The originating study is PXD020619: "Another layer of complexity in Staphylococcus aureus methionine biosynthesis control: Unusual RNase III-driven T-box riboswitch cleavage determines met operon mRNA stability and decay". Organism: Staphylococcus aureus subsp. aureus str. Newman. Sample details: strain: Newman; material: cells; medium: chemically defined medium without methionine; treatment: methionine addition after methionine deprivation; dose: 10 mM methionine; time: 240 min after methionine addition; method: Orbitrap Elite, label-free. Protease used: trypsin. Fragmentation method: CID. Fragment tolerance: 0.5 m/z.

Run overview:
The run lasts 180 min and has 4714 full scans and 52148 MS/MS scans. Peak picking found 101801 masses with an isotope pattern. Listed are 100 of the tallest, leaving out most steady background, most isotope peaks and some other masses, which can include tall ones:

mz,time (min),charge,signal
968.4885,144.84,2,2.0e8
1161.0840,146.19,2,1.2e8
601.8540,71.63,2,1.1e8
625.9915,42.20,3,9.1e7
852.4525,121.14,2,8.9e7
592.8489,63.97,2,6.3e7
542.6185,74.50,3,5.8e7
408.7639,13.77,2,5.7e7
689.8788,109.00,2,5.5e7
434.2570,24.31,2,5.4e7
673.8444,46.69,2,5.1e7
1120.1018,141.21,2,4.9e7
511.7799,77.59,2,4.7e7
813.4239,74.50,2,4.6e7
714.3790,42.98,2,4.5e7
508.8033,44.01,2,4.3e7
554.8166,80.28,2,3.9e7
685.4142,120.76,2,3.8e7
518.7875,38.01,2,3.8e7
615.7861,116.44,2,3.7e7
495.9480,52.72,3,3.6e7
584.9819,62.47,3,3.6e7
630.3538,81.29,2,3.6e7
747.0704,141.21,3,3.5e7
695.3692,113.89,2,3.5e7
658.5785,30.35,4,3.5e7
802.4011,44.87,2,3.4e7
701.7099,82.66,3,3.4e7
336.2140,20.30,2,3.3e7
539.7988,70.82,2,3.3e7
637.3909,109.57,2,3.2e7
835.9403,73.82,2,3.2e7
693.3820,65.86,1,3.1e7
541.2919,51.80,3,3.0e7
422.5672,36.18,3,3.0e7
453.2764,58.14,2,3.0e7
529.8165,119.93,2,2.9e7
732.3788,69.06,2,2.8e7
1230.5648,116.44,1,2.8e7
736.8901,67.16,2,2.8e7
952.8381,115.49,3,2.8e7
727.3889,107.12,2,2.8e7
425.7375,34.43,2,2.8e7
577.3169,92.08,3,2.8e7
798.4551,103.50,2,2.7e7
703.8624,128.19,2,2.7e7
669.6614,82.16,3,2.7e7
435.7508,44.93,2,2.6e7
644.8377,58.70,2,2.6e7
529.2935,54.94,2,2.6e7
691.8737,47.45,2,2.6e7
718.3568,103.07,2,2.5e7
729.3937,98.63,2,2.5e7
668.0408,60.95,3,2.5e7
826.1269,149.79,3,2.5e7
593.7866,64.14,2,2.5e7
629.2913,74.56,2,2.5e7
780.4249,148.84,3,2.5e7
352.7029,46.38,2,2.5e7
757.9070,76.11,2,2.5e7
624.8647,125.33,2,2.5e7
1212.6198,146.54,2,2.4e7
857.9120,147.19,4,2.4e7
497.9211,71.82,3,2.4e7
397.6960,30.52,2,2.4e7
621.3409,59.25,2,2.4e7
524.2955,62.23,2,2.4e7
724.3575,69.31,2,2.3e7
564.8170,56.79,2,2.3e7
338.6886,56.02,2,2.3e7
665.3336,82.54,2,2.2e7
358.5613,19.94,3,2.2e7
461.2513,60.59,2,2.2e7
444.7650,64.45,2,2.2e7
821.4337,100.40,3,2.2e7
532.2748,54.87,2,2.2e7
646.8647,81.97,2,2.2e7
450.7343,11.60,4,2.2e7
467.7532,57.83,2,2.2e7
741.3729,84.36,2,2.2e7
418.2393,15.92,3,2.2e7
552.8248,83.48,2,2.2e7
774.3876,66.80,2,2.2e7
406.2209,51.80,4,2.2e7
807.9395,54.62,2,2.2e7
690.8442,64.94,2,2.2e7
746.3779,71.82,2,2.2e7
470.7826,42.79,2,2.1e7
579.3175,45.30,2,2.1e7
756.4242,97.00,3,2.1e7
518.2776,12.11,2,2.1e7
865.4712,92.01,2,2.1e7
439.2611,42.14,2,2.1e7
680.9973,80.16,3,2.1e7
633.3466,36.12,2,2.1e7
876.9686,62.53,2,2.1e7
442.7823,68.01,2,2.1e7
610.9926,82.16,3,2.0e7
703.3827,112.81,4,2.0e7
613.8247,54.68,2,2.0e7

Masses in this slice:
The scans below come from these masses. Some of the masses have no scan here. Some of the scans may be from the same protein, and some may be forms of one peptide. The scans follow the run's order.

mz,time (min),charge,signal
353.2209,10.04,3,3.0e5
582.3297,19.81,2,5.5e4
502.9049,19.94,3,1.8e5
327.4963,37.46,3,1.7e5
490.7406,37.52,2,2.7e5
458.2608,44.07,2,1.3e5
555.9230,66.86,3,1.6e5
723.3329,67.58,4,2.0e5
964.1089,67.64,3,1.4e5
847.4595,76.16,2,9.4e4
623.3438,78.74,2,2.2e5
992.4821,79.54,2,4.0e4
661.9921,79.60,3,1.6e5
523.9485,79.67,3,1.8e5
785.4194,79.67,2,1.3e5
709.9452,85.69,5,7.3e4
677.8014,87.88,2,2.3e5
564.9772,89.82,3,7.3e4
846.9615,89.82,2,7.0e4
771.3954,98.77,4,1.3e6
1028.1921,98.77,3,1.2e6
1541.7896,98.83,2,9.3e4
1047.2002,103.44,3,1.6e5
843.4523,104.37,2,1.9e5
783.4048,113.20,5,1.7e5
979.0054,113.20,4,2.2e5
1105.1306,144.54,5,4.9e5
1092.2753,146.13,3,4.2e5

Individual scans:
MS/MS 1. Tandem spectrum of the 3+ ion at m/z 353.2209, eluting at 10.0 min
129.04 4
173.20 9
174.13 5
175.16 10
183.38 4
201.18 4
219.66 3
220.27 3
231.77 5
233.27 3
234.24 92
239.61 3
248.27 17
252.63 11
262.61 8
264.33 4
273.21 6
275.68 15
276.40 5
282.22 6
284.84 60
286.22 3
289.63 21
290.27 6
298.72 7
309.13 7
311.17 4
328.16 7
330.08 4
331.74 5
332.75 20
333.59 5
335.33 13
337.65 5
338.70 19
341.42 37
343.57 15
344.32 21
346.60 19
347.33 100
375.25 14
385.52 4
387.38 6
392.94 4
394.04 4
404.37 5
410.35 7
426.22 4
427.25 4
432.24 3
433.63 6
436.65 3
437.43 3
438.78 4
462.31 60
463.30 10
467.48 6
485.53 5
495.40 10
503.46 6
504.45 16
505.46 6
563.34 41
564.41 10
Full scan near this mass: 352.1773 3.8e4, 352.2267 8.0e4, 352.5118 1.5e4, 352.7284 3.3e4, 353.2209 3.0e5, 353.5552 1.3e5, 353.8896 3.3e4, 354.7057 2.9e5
Peptide matches:
1. RKPITSSLR | high
Identified fragments: 175.16: y1+, 375.25: y3+, 462.31: y4+, 563.34: y5+, 282.22: y5++, 338.70: y6++, 495.40: b4+, 248.27: b4++, 347.33: p-H2O+++, 463.30: y4+ 13C, 564.41: y5+ 13C

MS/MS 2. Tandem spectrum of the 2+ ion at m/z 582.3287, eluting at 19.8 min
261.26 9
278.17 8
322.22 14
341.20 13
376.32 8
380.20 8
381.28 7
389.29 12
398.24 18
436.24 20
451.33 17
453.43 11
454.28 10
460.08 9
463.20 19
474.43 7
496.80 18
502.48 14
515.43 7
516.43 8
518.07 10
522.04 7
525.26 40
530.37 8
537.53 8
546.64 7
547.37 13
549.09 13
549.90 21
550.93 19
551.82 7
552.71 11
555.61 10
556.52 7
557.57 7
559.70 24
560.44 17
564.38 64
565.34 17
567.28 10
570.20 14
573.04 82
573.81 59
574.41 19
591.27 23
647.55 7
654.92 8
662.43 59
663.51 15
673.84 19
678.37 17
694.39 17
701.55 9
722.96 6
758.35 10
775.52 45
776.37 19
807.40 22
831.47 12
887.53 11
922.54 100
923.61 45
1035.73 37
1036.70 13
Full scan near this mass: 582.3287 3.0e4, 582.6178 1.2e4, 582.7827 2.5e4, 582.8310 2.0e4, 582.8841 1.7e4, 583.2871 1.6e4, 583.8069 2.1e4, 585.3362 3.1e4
Peptide matches:
1. KIFLAQSGGSR | high
Identified fragments: 376.32: y4+, 463.20: y5+, 591.27: y6+, 662.43: y7+, 775.52: y8+, 922.54: y9+, 1035.73: y10+, 389.29: b3+, 502.48: b4+, 701.55: b6+, 474.43: a4+, 573.04: p-H2O++, 663.51: y7+ 13C, 776.37: y8+ 13C, 923.61: y9+ 13C, 1036.70: y10+ 13C

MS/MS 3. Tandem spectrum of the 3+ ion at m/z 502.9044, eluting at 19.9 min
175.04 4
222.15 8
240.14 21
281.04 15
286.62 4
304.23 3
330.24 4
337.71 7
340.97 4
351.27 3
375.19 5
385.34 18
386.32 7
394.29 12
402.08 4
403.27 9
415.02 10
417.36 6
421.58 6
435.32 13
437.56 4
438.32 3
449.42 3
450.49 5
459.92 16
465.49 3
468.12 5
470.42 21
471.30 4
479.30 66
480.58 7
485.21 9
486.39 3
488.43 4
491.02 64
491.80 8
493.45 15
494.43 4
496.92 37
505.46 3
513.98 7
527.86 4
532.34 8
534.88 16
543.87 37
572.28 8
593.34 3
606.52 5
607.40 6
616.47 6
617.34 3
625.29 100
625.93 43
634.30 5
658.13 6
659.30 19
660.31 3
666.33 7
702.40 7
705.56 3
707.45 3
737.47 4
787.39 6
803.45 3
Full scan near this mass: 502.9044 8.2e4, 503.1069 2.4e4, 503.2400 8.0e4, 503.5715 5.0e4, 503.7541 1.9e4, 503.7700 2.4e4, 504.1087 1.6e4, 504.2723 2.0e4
Peptide matches:
1. EKYEGIQSHMER | high
Identified fragments: 175.04: y1+, 435.32: y3+, 572.28: y4+, 659.30: y5+, 787.39: y6+, 394.29: y6++, 479.30: y8++, 543.87: y9++, 625.29: y10++, 607.40: b5+, 385.34: y6-H2O++, 470.42: y8-H2O++, 534.88: y9-H2O++, 240.14: b2-H2O+, 403.27: b3-H2O+, 532.34: b4-H2O+, 496.92: p-H2O+++, 660.31: y5+ 13C

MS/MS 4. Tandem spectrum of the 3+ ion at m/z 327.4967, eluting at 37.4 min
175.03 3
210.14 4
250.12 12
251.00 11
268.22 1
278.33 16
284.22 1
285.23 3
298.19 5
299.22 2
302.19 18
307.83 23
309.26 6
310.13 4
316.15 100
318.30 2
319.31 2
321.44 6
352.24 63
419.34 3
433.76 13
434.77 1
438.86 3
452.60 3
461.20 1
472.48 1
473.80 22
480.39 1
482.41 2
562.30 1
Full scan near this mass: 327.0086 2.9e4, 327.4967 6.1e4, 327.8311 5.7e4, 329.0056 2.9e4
Peptide matches:
1. NYFHPFR | fairly high
Identified fragments: 175.03: y1+, 419.34: y3+, 352.24: y5++, 433.76: y6++, 278.33: b2+, 562.30: b4+, 250.12: a2+

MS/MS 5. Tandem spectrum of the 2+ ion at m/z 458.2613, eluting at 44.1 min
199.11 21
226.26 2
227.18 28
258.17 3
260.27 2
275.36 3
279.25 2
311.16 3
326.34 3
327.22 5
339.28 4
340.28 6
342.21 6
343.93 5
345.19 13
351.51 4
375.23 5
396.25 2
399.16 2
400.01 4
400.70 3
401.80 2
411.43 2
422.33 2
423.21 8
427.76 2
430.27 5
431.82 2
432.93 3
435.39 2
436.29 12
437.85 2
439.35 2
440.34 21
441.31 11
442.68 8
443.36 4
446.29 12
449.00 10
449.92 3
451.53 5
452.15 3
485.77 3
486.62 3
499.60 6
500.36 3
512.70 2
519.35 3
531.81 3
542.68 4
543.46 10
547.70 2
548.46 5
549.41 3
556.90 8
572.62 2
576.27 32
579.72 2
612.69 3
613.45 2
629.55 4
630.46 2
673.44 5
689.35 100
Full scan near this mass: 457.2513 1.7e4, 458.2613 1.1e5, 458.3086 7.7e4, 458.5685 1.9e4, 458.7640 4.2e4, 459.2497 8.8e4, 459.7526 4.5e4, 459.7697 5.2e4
Peptide matches:
1. LLIGEDGAK | medium
Identified fragments: 576.27: y6+, 689.35: y7+, 345.19: y7++, 227.18: b2+, 340.28: b3+, 199.11: a2+

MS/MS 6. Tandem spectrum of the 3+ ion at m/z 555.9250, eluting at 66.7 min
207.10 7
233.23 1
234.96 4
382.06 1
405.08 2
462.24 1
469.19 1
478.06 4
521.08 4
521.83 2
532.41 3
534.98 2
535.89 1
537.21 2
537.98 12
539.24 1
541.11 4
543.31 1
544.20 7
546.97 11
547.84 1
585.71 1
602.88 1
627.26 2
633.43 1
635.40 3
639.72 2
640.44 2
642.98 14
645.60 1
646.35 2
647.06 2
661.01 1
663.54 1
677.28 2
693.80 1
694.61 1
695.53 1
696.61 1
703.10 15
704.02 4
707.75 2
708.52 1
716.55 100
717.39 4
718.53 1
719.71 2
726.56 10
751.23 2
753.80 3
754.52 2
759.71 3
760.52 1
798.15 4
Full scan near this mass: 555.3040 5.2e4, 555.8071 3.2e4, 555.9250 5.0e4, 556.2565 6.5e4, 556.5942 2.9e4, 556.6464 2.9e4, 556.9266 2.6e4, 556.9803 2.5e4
Peptide matches:
1. AYFNEMTYDDKLR | high
Identified fragments: 642.98: y10++, 716.55: y11++, 798.15: y12++, 532.41: y12+++, 234.96: b2+, 207.10: a2+

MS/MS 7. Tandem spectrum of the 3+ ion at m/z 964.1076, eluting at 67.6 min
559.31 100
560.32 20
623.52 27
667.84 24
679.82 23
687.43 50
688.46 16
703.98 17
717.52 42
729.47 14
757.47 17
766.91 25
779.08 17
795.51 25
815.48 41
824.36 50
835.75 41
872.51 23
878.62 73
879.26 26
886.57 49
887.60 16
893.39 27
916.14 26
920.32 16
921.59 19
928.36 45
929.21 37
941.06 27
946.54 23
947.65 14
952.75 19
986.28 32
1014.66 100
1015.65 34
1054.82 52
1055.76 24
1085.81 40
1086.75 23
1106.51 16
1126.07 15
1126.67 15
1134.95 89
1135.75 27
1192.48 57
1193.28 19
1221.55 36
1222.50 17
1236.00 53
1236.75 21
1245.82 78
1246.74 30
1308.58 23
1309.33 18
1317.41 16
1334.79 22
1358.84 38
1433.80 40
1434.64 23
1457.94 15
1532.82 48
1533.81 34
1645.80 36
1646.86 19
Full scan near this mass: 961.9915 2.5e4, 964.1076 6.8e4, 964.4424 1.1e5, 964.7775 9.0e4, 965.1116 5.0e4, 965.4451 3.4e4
Peptide matches:
1. AGEYSDC(cam)HDADLVVIC(cam)AGAAQKPGETR | high
Identified fragments: 559.31: y5+, 687.43: y6+, 815.48: y7+, 886.57: y8+, 1014.66: y10+, 1085.81: y11+, 1245.82: y12+, 679.82: y13++, 1457.94: y14+, 729.47: y14++, 779.08: y15++, 835.75: y16++, 893.39: y17++, 986.28: y19++, 1054.82: y20++, 1134.95: y21++, 1192.48: y22++, 795.51: y22+++, 1236.00: y23++, 824.36: y23+++, 1317.41: y24++, 878.62: y24+++, 1106.51: b10+, 1221.55: b11+, 1334.79: b12+, 667.84: b12++, 1433.80: b13+, 717.52: b13++, 1532.82: b14+, 766.91: b14++, 1645.80: b15+, 623.52: b6+ or y12++, 1358.84: y13+ or b26++, 560.32: y5+ 13C, 688.46: y6+ 13C, 887.60: y8+ 13C, 1015.65: y10+ 13C, 1086.75: y11+ 13C, 1222.50: b11+ 13C, 1246.74: y12+ 13C, 1434.64: b13+ 13C, 1533.81: b14+ 13C, 1646.86: b15+ 13C

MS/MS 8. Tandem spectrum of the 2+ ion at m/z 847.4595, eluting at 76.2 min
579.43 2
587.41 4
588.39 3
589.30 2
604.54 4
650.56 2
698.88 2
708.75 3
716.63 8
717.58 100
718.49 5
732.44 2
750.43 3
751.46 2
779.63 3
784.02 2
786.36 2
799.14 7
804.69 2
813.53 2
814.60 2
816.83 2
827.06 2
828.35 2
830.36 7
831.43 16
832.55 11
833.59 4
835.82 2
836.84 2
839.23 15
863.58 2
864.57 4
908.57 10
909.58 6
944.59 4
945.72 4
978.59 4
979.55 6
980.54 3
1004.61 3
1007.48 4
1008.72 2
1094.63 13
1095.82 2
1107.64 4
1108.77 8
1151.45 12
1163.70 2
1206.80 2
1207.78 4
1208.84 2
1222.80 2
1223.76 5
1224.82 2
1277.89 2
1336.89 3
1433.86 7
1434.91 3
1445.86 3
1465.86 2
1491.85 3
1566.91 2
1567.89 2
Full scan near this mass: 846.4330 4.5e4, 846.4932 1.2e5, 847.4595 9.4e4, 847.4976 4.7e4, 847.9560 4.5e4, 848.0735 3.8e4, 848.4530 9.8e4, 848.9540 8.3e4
Peptide matches:
1. KTEIDYIN(deam)GAVATLGK | medium
Identified fragments: 831.43: y9+, 944.59: y10+, 1107.64: y11+, 587.41: b5+, 750.43: b6+, 863.58: b7+, 978.59: b8+, 813.53: y9-H2O+, 732.44: b6-H2O+, 751.46: b6+ 13C, 832.55: y9+ 13C

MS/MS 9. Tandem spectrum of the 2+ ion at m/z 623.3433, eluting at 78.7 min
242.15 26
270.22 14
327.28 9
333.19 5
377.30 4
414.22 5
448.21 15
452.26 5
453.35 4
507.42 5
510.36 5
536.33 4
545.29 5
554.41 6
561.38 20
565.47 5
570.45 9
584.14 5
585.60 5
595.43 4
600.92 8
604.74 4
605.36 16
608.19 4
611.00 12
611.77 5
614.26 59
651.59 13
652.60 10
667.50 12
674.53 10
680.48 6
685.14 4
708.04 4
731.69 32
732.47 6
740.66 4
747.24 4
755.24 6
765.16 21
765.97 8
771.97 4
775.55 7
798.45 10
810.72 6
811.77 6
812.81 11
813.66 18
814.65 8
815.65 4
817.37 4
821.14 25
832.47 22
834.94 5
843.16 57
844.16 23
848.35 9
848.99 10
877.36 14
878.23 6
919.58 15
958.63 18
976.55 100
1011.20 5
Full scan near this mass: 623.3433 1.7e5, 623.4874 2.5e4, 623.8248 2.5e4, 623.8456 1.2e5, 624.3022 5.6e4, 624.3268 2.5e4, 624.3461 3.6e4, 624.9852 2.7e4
Peptide matches:
1. (cam)-VIGSGTILDSAR | medium
Identified fragments: 333.19: y3+, 448.21: y4+, 561.38: y5+, 674.53: y6+, 775.55: y7+, 832.47: y8+, 919.58: y9+, 976.55: y10+, 545.29: y11++, 270.22: b2+, 327.28: b3+, 414.22: b4+, 798.45: b8+, 958.63: y10-H2O+, 554.41: b6-H2O+, 667.50: b7-H2O+, 242.15: a2+, 614.26: p-H2O++

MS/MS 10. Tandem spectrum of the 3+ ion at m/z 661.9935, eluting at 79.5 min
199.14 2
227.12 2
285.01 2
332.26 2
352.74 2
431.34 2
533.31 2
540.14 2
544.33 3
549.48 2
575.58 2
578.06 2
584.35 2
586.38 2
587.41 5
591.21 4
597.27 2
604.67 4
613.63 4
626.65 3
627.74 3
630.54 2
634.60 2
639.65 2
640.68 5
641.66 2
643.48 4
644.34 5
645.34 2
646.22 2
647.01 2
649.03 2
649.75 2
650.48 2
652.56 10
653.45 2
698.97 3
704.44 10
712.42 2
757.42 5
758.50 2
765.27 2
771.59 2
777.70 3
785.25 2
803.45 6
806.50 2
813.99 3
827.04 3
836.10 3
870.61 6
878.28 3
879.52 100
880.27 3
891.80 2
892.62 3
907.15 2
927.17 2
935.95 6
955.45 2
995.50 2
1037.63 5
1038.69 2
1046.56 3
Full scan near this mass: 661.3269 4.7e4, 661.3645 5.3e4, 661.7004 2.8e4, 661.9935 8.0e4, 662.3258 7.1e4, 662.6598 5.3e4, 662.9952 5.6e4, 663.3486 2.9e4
Peptide matches:
1. IISEQHDN(deam)GWVC(cam)LVGQK | fairly high
2. IISEQ(deam)HDNGWVC(cam)LVGQK | very low
Identified fragments for the first candidate: 332.26: y3+, 544.33: y5+, 704.44: y6+, 803.45: y7+, 1046.56: y9+, 771.59: y13++, 836.10: y14++, 879.52: y15++, 935.95: y16++, 227.12: b2+, 995.50: b9+, 199.14: a2+

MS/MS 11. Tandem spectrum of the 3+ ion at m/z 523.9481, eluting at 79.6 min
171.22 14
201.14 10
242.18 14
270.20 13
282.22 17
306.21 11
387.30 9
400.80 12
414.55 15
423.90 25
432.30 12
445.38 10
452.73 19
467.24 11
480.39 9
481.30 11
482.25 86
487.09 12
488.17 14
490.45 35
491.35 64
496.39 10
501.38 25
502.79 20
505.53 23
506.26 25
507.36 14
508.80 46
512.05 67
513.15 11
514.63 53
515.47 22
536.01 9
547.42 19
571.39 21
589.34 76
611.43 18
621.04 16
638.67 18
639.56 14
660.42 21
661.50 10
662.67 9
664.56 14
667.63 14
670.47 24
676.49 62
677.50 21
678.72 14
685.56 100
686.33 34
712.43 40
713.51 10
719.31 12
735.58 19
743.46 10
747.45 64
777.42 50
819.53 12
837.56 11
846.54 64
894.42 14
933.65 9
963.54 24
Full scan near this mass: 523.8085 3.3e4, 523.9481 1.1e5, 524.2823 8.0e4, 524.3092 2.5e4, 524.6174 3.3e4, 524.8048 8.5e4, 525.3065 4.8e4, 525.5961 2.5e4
Peptide matches:
1. KFTIVPSWETYAK | high
Identified fragments: 482.25: y4+, 611.43: y5+, 491.35: y8++, 490.45: b4+, 589.34: b5+, 387.30: b7++, 480.39: b8++, 712.43: b12++, 201.14: y2-NH3+, 571.39: b5-H2O+

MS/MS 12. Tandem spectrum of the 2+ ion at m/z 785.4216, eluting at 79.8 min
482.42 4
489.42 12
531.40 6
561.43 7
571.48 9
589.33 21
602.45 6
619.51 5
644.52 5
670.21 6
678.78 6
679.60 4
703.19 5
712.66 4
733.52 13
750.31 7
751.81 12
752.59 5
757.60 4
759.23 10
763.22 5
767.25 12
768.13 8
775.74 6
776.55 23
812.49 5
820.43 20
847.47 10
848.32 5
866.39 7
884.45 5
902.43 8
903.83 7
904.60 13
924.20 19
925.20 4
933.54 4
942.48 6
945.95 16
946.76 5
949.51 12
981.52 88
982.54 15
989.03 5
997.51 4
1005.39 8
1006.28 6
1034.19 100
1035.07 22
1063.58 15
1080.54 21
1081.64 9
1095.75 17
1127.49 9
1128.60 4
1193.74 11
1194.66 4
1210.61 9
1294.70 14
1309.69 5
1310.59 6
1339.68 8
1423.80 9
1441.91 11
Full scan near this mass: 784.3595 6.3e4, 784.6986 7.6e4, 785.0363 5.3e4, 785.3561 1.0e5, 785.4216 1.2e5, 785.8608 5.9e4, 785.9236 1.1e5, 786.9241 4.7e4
Peptide matches:
1. KFTIVPSWETYAK | high
Identified fragments: 884.45: y7+, 981.52: y8+, 1080.54: y9+, 1193.74: y10+, 1294.70: y11+, 1441.91: y12+, 589.33: b5+, 1423.80: b12+, 866.39: y7-H2O+, 1063.58: y9-NH3+, 571.48: b5-H2O+, 942.48: b8-NH3+, 561.43: a5+, 776.55: p-H2O++, 982.54: y8+ 13C, 1081.64: y9+ 13C, 1194.66: y10+ 13C

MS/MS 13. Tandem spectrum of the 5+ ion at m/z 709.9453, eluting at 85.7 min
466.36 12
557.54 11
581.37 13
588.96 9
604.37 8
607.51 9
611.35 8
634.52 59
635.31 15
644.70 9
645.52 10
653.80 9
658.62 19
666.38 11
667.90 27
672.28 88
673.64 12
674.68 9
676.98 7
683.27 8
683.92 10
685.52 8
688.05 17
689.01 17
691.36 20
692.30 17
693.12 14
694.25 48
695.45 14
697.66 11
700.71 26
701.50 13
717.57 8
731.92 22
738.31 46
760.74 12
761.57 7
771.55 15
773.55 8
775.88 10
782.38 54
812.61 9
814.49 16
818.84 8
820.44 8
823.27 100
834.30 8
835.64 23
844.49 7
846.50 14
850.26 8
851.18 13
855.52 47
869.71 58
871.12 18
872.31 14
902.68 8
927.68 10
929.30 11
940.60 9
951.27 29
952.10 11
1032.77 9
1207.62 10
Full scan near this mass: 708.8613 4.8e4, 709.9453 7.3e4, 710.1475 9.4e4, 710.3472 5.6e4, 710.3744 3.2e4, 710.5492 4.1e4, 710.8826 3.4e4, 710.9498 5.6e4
Peptide matches:
1. AGEYSDC(cam)HDADLVVIC(cam)AGAAQKPGETRLDLVSK | fairly high
Identified fragments: 771.55: y14++, 835.64: y16++, 557.54: y16+++, 871.12: y17++, 951.27: y18++, 634.52: y18+++, 738.31: y21+++, 611.35: b11++, 667.90: b12++, 717.57: b13++, 823.27: b15++, 672.28: y19+++ or y12++

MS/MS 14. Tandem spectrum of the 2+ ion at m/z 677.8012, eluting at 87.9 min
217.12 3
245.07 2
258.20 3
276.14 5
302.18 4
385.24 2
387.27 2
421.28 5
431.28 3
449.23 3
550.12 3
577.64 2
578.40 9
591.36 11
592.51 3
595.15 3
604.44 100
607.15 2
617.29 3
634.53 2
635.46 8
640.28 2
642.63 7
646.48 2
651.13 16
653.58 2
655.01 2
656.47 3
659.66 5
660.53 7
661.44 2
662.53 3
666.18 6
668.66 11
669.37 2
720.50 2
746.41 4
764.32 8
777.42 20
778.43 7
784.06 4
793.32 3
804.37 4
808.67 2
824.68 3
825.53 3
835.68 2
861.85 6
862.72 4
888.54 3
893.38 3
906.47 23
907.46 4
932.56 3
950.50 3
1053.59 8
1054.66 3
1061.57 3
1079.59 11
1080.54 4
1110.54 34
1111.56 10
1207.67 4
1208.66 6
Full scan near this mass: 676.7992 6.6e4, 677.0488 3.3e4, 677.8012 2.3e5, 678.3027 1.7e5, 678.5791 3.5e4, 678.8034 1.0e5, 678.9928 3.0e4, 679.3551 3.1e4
Peptide matches:
1. FPGFEGEWEEK | high
Identified fragments: 276.14: y2+, 591.36: y4+, 720.50: y5+, 777.42: y6+, 906.47: y7+, 1053.59: y8+, 1110.54: y9+, 1207.67: y10+, 604.44: y10++, 302.18: b3+, 449.23: b4+, 578.40: b5+, 635.46: b6+, 950.50: b8+, 1079.59: b9+, 1208.66: b10+, 258.20: y2-H2O+, 387.27: y3-H2O+, 888.54: y7-H2O+, 431.28: b4-H2O+, 617.29: b6-H2O+, 746.41: b7-H2O+, 932.56: b8-H2O+, 1061.57: b9-H2O+, 421.28: a4+, 668.66: p-H2O++, 592.51: y4+ 13C, 778.43: y6+ 13C, 907.46: y7+ 13C, 1054.66: y8+ 13C, 1080.54: b9+ 13C, 1111.56: y9+ 13C

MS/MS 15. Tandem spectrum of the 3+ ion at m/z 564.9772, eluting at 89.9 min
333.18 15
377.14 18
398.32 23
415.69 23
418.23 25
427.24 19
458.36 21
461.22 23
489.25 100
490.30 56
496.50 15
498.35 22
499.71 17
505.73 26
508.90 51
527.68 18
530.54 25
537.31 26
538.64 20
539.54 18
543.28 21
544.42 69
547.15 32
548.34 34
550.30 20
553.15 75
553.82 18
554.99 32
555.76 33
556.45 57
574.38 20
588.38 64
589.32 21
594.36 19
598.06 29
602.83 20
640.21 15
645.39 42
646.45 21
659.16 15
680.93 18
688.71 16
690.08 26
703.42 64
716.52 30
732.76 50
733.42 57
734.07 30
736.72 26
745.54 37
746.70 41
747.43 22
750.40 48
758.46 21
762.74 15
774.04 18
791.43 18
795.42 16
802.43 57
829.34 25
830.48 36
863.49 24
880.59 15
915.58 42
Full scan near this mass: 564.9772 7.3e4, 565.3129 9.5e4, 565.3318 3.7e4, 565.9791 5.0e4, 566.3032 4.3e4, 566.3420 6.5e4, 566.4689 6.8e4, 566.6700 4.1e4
Peptide matches:
1. KTEIDYINGAVATLGK | high
Identified fragments: 418.23: y4+, 588.38: y6+, 716.52: y8+, 830.48: y9+, 415.69: y9++, 732.76: y14++, 750.40: b6+, 863.49: b7+, 745.54: b14++, 489.25: y5+ or b8++, 774.04: b15++ or y15-H2O++, 589.32: y6+ 13C

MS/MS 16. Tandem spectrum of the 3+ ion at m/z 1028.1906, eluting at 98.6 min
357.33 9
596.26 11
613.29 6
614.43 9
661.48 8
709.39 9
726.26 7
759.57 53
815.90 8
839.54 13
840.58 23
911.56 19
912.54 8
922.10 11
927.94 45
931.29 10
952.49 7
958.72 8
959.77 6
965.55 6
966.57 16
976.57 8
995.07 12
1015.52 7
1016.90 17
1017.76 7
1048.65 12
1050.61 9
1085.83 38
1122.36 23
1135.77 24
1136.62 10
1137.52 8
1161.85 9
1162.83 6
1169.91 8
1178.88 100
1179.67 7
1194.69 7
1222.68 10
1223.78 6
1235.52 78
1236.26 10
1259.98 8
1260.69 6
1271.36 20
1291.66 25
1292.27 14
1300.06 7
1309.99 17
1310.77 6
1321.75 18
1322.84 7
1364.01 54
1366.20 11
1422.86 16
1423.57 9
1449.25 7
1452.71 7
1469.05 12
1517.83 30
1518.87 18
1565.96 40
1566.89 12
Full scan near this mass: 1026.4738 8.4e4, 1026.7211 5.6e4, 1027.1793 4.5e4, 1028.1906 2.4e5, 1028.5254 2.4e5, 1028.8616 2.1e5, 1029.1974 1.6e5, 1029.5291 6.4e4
Peptide matches:
1. SVDAQIIGEHGDTELPVWSHANIAGQPLK | high
Identified fragments: 357.33: y3+, 613.29: y6+, 840.58: y8+, 911.56: y9+, 1048.65: y10+, 1135.77: y11+, 1321.75: y12+, 661.48: y12++, 1517.83: y14+, 759.57: y14++, 815.90: y15++, 931.29: y17++, 1016.90: y19++, 1085.83: y20++, 1178.88: y22++, 1291.66: y24++, 927.94: y26+++, 614.43: b6+, 1050.61: b10+, 1222.68: b12+, 1452.71: b14+, 1565.96: b15+, 1122.36: b21++, 1271.36: b24++, 1364.01: b26++, 1469.05: b28++, 965.55: b18-H2O++, 1194.69: a12+, 709.39: b7-H2O+ or y7-NH3+, 922.10: y17-H2O++ or y26-H2O+++, 1235.52: y23++ or b23++, 912.54: y9+ 13C, 1136.62: y11+ 13C, 1223.78: b12+ 13C, 1322.84: y12+ 13C, 1518.87: y14+ 13C, 1566.89: b15+ 13C

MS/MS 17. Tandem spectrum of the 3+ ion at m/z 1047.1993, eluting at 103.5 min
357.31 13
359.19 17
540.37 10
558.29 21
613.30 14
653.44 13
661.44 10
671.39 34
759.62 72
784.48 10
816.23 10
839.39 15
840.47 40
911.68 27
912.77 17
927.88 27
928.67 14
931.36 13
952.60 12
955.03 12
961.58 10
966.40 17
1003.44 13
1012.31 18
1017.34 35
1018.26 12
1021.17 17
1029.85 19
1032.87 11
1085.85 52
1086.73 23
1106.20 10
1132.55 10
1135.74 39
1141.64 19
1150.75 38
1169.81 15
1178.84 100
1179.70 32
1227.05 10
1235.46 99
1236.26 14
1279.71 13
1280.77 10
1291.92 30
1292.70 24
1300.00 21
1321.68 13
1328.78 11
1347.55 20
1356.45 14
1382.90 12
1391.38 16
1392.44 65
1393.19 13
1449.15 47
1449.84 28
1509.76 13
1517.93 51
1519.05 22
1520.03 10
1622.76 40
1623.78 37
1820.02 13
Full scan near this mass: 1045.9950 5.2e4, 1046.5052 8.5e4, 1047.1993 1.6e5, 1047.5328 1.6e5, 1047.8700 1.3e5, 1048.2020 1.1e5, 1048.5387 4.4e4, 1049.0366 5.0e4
Compared with scan 16, the neutral mass is about 57.03 Da heavier. Shared peaks include scan 16's y14+, y14++, y15++, y17++, y19++, y20++, y22++ and y24++. Shifted by that mass, divided by the ion's charge: that scan's b6+ to 671.39, b12+ to 1279.71, b14+ to 1509.76, b15+ to 1622.76, b24++ to 1300.00.
Peptide matches:
1. (cam)-SVDAQIIGEHGDTELPVWSHANIAGQPLK | medium
Identified fragments: 357.31: y3+, 613.30: y6+, 840.47: y8+, 911.68: y9+, 1135.74: y11+, 1321.68: y12+, 661.44: y12++, 1517.93: y14+, 759.62: y14++, 816.23: y15++, 931.36: y17++, 1017.34: y19++, 1085.85: y20++, 1178.84: y22++, 1235.46: y23++, 1291.92: y24++, 1391.38: y26++, 1449.15: y27++, 966.40: y27+++, 359.19: b3+, 558.29: b5+, 671.39: b6+, 784.48: b7+, 1279.71: b12+, 1509.76: b14+, 1622.76: b15+, 1003.44: b18++, 1300.00: b24++, 1392.44: b26++, 1169.81: y22-H2O++, 540.37: b5-H2O+, 952.60: b9-H2O+, 1106.20: b20-H2O++, 653.44: b6-H2O+ or y18-H2O+++, 912.77: y9+ 13C, 1280.77: b12+ 13C, 1519.05: y14+ 13C, 1623.78: b15+ 13C

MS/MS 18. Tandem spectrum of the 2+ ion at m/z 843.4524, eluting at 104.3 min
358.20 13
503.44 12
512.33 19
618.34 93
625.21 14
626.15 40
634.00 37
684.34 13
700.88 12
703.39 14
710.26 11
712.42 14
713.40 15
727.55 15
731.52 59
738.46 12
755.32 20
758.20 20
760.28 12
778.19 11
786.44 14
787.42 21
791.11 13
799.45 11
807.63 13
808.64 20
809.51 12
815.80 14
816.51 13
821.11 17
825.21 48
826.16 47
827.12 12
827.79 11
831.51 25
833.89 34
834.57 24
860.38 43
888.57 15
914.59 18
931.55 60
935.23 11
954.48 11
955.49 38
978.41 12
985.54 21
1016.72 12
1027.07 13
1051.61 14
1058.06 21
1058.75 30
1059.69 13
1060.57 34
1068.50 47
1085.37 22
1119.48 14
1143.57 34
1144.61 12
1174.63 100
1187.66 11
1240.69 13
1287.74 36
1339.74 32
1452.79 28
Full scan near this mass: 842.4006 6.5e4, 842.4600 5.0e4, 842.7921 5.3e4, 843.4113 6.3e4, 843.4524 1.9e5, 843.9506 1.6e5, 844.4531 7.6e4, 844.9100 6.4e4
Peptide matches:
1. VADLLNEAELN(deam)GVISK | high
Identified fragments: 503.44: y5+, 618.34: y6+, 731.52: y7+, 860.38: y8+, 931.55: y9+, 1060.57: y10+, 1174.63: y11+, 1287.74: y12+, 700.88: y13++, 512.33: b5+, 626.15: b6+, 755.32: b7+, 955.49: b9+, 1068.50: b10+, 1240.69: b12+, 1339.74: b13+, 1452.79: b14+, 713.40: y7-H2O+, 914.59: y9-NH3+, 738.46: b7-NH3+, 1051.61: b10-NH3+, 727.55: a7+, 834.57: p-H2O++

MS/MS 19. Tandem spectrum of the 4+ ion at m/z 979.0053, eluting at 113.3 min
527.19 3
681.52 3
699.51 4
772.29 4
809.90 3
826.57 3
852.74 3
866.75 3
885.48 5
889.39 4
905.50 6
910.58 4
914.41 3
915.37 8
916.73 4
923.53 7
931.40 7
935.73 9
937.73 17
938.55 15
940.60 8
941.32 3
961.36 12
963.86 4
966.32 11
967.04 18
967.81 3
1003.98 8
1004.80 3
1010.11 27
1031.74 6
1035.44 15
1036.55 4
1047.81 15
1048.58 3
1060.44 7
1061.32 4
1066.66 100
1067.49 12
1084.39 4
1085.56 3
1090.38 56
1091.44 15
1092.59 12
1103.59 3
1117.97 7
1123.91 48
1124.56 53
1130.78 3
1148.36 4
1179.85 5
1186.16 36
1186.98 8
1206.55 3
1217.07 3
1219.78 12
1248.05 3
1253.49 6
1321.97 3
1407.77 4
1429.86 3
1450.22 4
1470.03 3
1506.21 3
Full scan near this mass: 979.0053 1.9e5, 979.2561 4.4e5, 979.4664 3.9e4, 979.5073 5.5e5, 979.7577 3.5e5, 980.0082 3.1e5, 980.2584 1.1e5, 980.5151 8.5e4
Peptide matches:
1. GVTTWTAGLESPGHSHLLGSGPVEIGELVDEGKENVIK | fairly high
Identified fragments: 1130.78: y10+, 1429.86: y13+, 1035.44: y20++, 1148.36: y22++, 937.73: y27+++, 1066.66: y31+++, 1090.38: y32+++, 1123.91: y33+++, 1219.78: y35+++, 1103.59: b11+, 809.90: b16++, 1186.16: b24++, 527.19: b5-H2O+

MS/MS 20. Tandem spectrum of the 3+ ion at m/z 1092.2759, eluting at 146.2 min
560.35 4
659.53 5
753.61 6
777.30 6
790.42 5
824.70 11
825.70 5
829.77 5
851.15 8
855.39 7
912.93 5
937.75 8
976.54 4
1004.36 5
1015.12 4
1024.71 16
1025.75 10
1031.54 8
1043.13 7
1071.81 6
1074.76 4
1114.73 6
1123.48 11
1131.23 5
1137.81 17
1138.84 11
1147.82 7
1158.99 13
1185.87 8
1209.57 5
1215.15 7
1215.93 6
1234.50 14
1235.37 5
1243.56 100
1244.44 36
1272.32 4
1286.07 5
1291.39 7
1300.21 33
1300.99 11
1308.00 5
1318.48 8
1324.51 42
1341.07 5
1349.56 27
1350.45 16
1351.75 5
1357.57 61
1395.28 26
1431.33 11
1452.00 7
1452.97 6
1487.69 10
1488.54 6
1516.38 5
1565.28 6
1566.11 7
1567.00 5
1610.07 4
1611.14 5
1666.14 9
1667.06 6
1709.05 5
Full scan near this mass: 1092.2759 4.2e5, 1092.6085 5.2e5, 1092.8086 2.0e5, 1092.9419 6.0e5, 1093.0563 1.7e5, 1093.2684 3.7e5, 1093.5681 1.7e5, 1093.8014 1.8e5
Peptide matches:
1. AIETYVLPQHSVIDVGTGSGILSIASHLIGVK | high
Identified fragments: 753.61: y7+, 824.70: y8+, 937.75: y9+, 1024.71: y10+, 1137.81: y11+, 1308.00: y13+, 1395.28: y14+, 777.30: y16++, 1610.07: y17+, 1709.05: y18+, 855.39: y18++, 1243.56: y25++, 1300.21: y26++, 1349.56: y27++, 790.42: b7+, 1666.14: b15+, 1565.28: b31++, 1234.50: y25-H2O++, 560.35: b5-H2O+, 659.53: b6-H2O+, 825.70: y8+ 13C, 1025.75: y10+ 13C, 1138.84: y11+ 13C, 1611.14: y17+ 13C, 1667.06: b15+ 13C

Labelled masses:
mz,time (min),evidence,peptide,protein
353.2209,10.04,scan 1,RKPITSSLR,Sau1hsdS2 (B0FFT7)
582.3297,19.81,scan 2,KIFLAQSGGSR,Sau1hsdS2 (B0FFT7)
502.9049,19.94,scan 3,EKYEGIQSHMER,prmA
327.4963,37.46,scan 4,NYFHPFR,prmA
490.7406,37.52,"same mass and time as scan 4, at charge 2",NYFHPFR,prmA
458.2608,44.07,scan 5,LLIGEDGAK (uncertain),"Sau1hsdS2 (B0FFT7), if the peptide is right"
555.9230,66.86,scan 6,AYFNEMTYDDKLR,prmA
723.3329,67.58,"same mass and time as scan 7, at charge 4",AGEYSDC(cam)HDADLVVIC(cam)AGAAQKPGETR,ldh1
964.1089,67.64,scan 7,AGEYSDC(cam)HDADLVVIC(cam)AGAAQKPGETR,ldh1
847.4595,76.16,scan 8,KTEIDYIN(deam)GAVATLGK (uncertain),"apbA, if the peptide is right"
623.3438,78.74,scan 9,(cam)-VIGSGTILDSAR (uncertain),"ldh1, if the peptide is right"
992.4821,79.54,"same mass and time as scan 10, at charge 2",IISEQHDN(deam)GWVC(cam)LVGQK (site uncertain),prmA
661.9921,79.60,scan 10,IISEQHDN(deam)GWVC(cam)LVGQK (site uncertain),prmA
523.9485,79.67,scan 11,KFTIVPSWETYAK,prmA
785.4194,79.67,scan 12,KFTIVPSWETYAK,prmA
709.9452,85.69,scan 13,AGEYSDC(cam)HDADLVVIC(cam)AGAAQKPGETRLDLVSK,ldh1
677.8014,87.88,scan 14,FPGFEGEWEEK,Sau1hsdS2 (B0FFT7)
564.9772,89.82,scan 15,KTEIDYINGAVATLGK,apbA
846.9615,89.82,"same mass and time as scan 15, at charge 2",KTEIDYINGAVATLGK,apbA
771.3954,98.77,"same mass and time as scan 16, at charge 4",SVDAQIIGEHGDTELPVWSHANIAGQPLK,ldh1
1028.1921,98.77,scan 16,SVDAQIIGEHGDTELPVWSHANIAGQPLK,ldh1
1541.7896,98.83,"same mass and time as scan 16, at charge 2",SVDAQIIGEHGDTELPVWSHANIAGQPLK,ldh1
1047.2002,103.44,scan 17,(cam)-SVDAQIIGEHGDTELPVWSHANIAGQPLK (uncertain),"ldh1, if the peptide is right"
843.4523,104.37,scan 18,VADLLNEAELN(deam)GVISK,apbA
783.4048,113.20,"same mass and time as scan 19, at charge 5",GVTTWTAGLESPGHSHLLGSGPVEIGELVDEGKENVIK,apbA
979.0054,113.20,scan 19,GVTTWTAGLESPGHSHLLGSGPVEIGELVDEGKENVIK,apbA
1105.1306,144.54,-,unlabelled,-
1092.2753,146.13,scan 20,AIETYVLPQHSVIDVGTGSGILSIASHLIGVK,prmA

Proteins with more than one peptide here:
- Scans 1, 2 and 14: 3 peptides of Sau1hsdS2 (B0FFT7). These scans cover residues 14-24, 144-154 and 245-253 of its 399 residues. Scan 5 may belong here too.
- Scans 3, 4, 6, 10, 11, 12 and 20: 6 peptides of Ribosomal protein L11 methyltransferase (prmA, A6QHC1). These scans cover residues 66-78, 114-120, 124-136, 166-197, 277-288 and 293-309 of its 312 residues.
- Scans 7, 13 and 16: 3 peptides of L-lactate dehydrogenase 1 (ldh1, A6QDL6). These scans cover residues 66-98 and 170-198 of its 317 residues. Scans 9 and 17 may belong here too.
- Scans 15, 18 and 19: 3 peptides of 2-dehydropantoate 2-reductase (apbA, A0A0H3KAD7). These scans cover residues 125-178 and 269-284 of its 311 residues. Scan 8 may belong here too.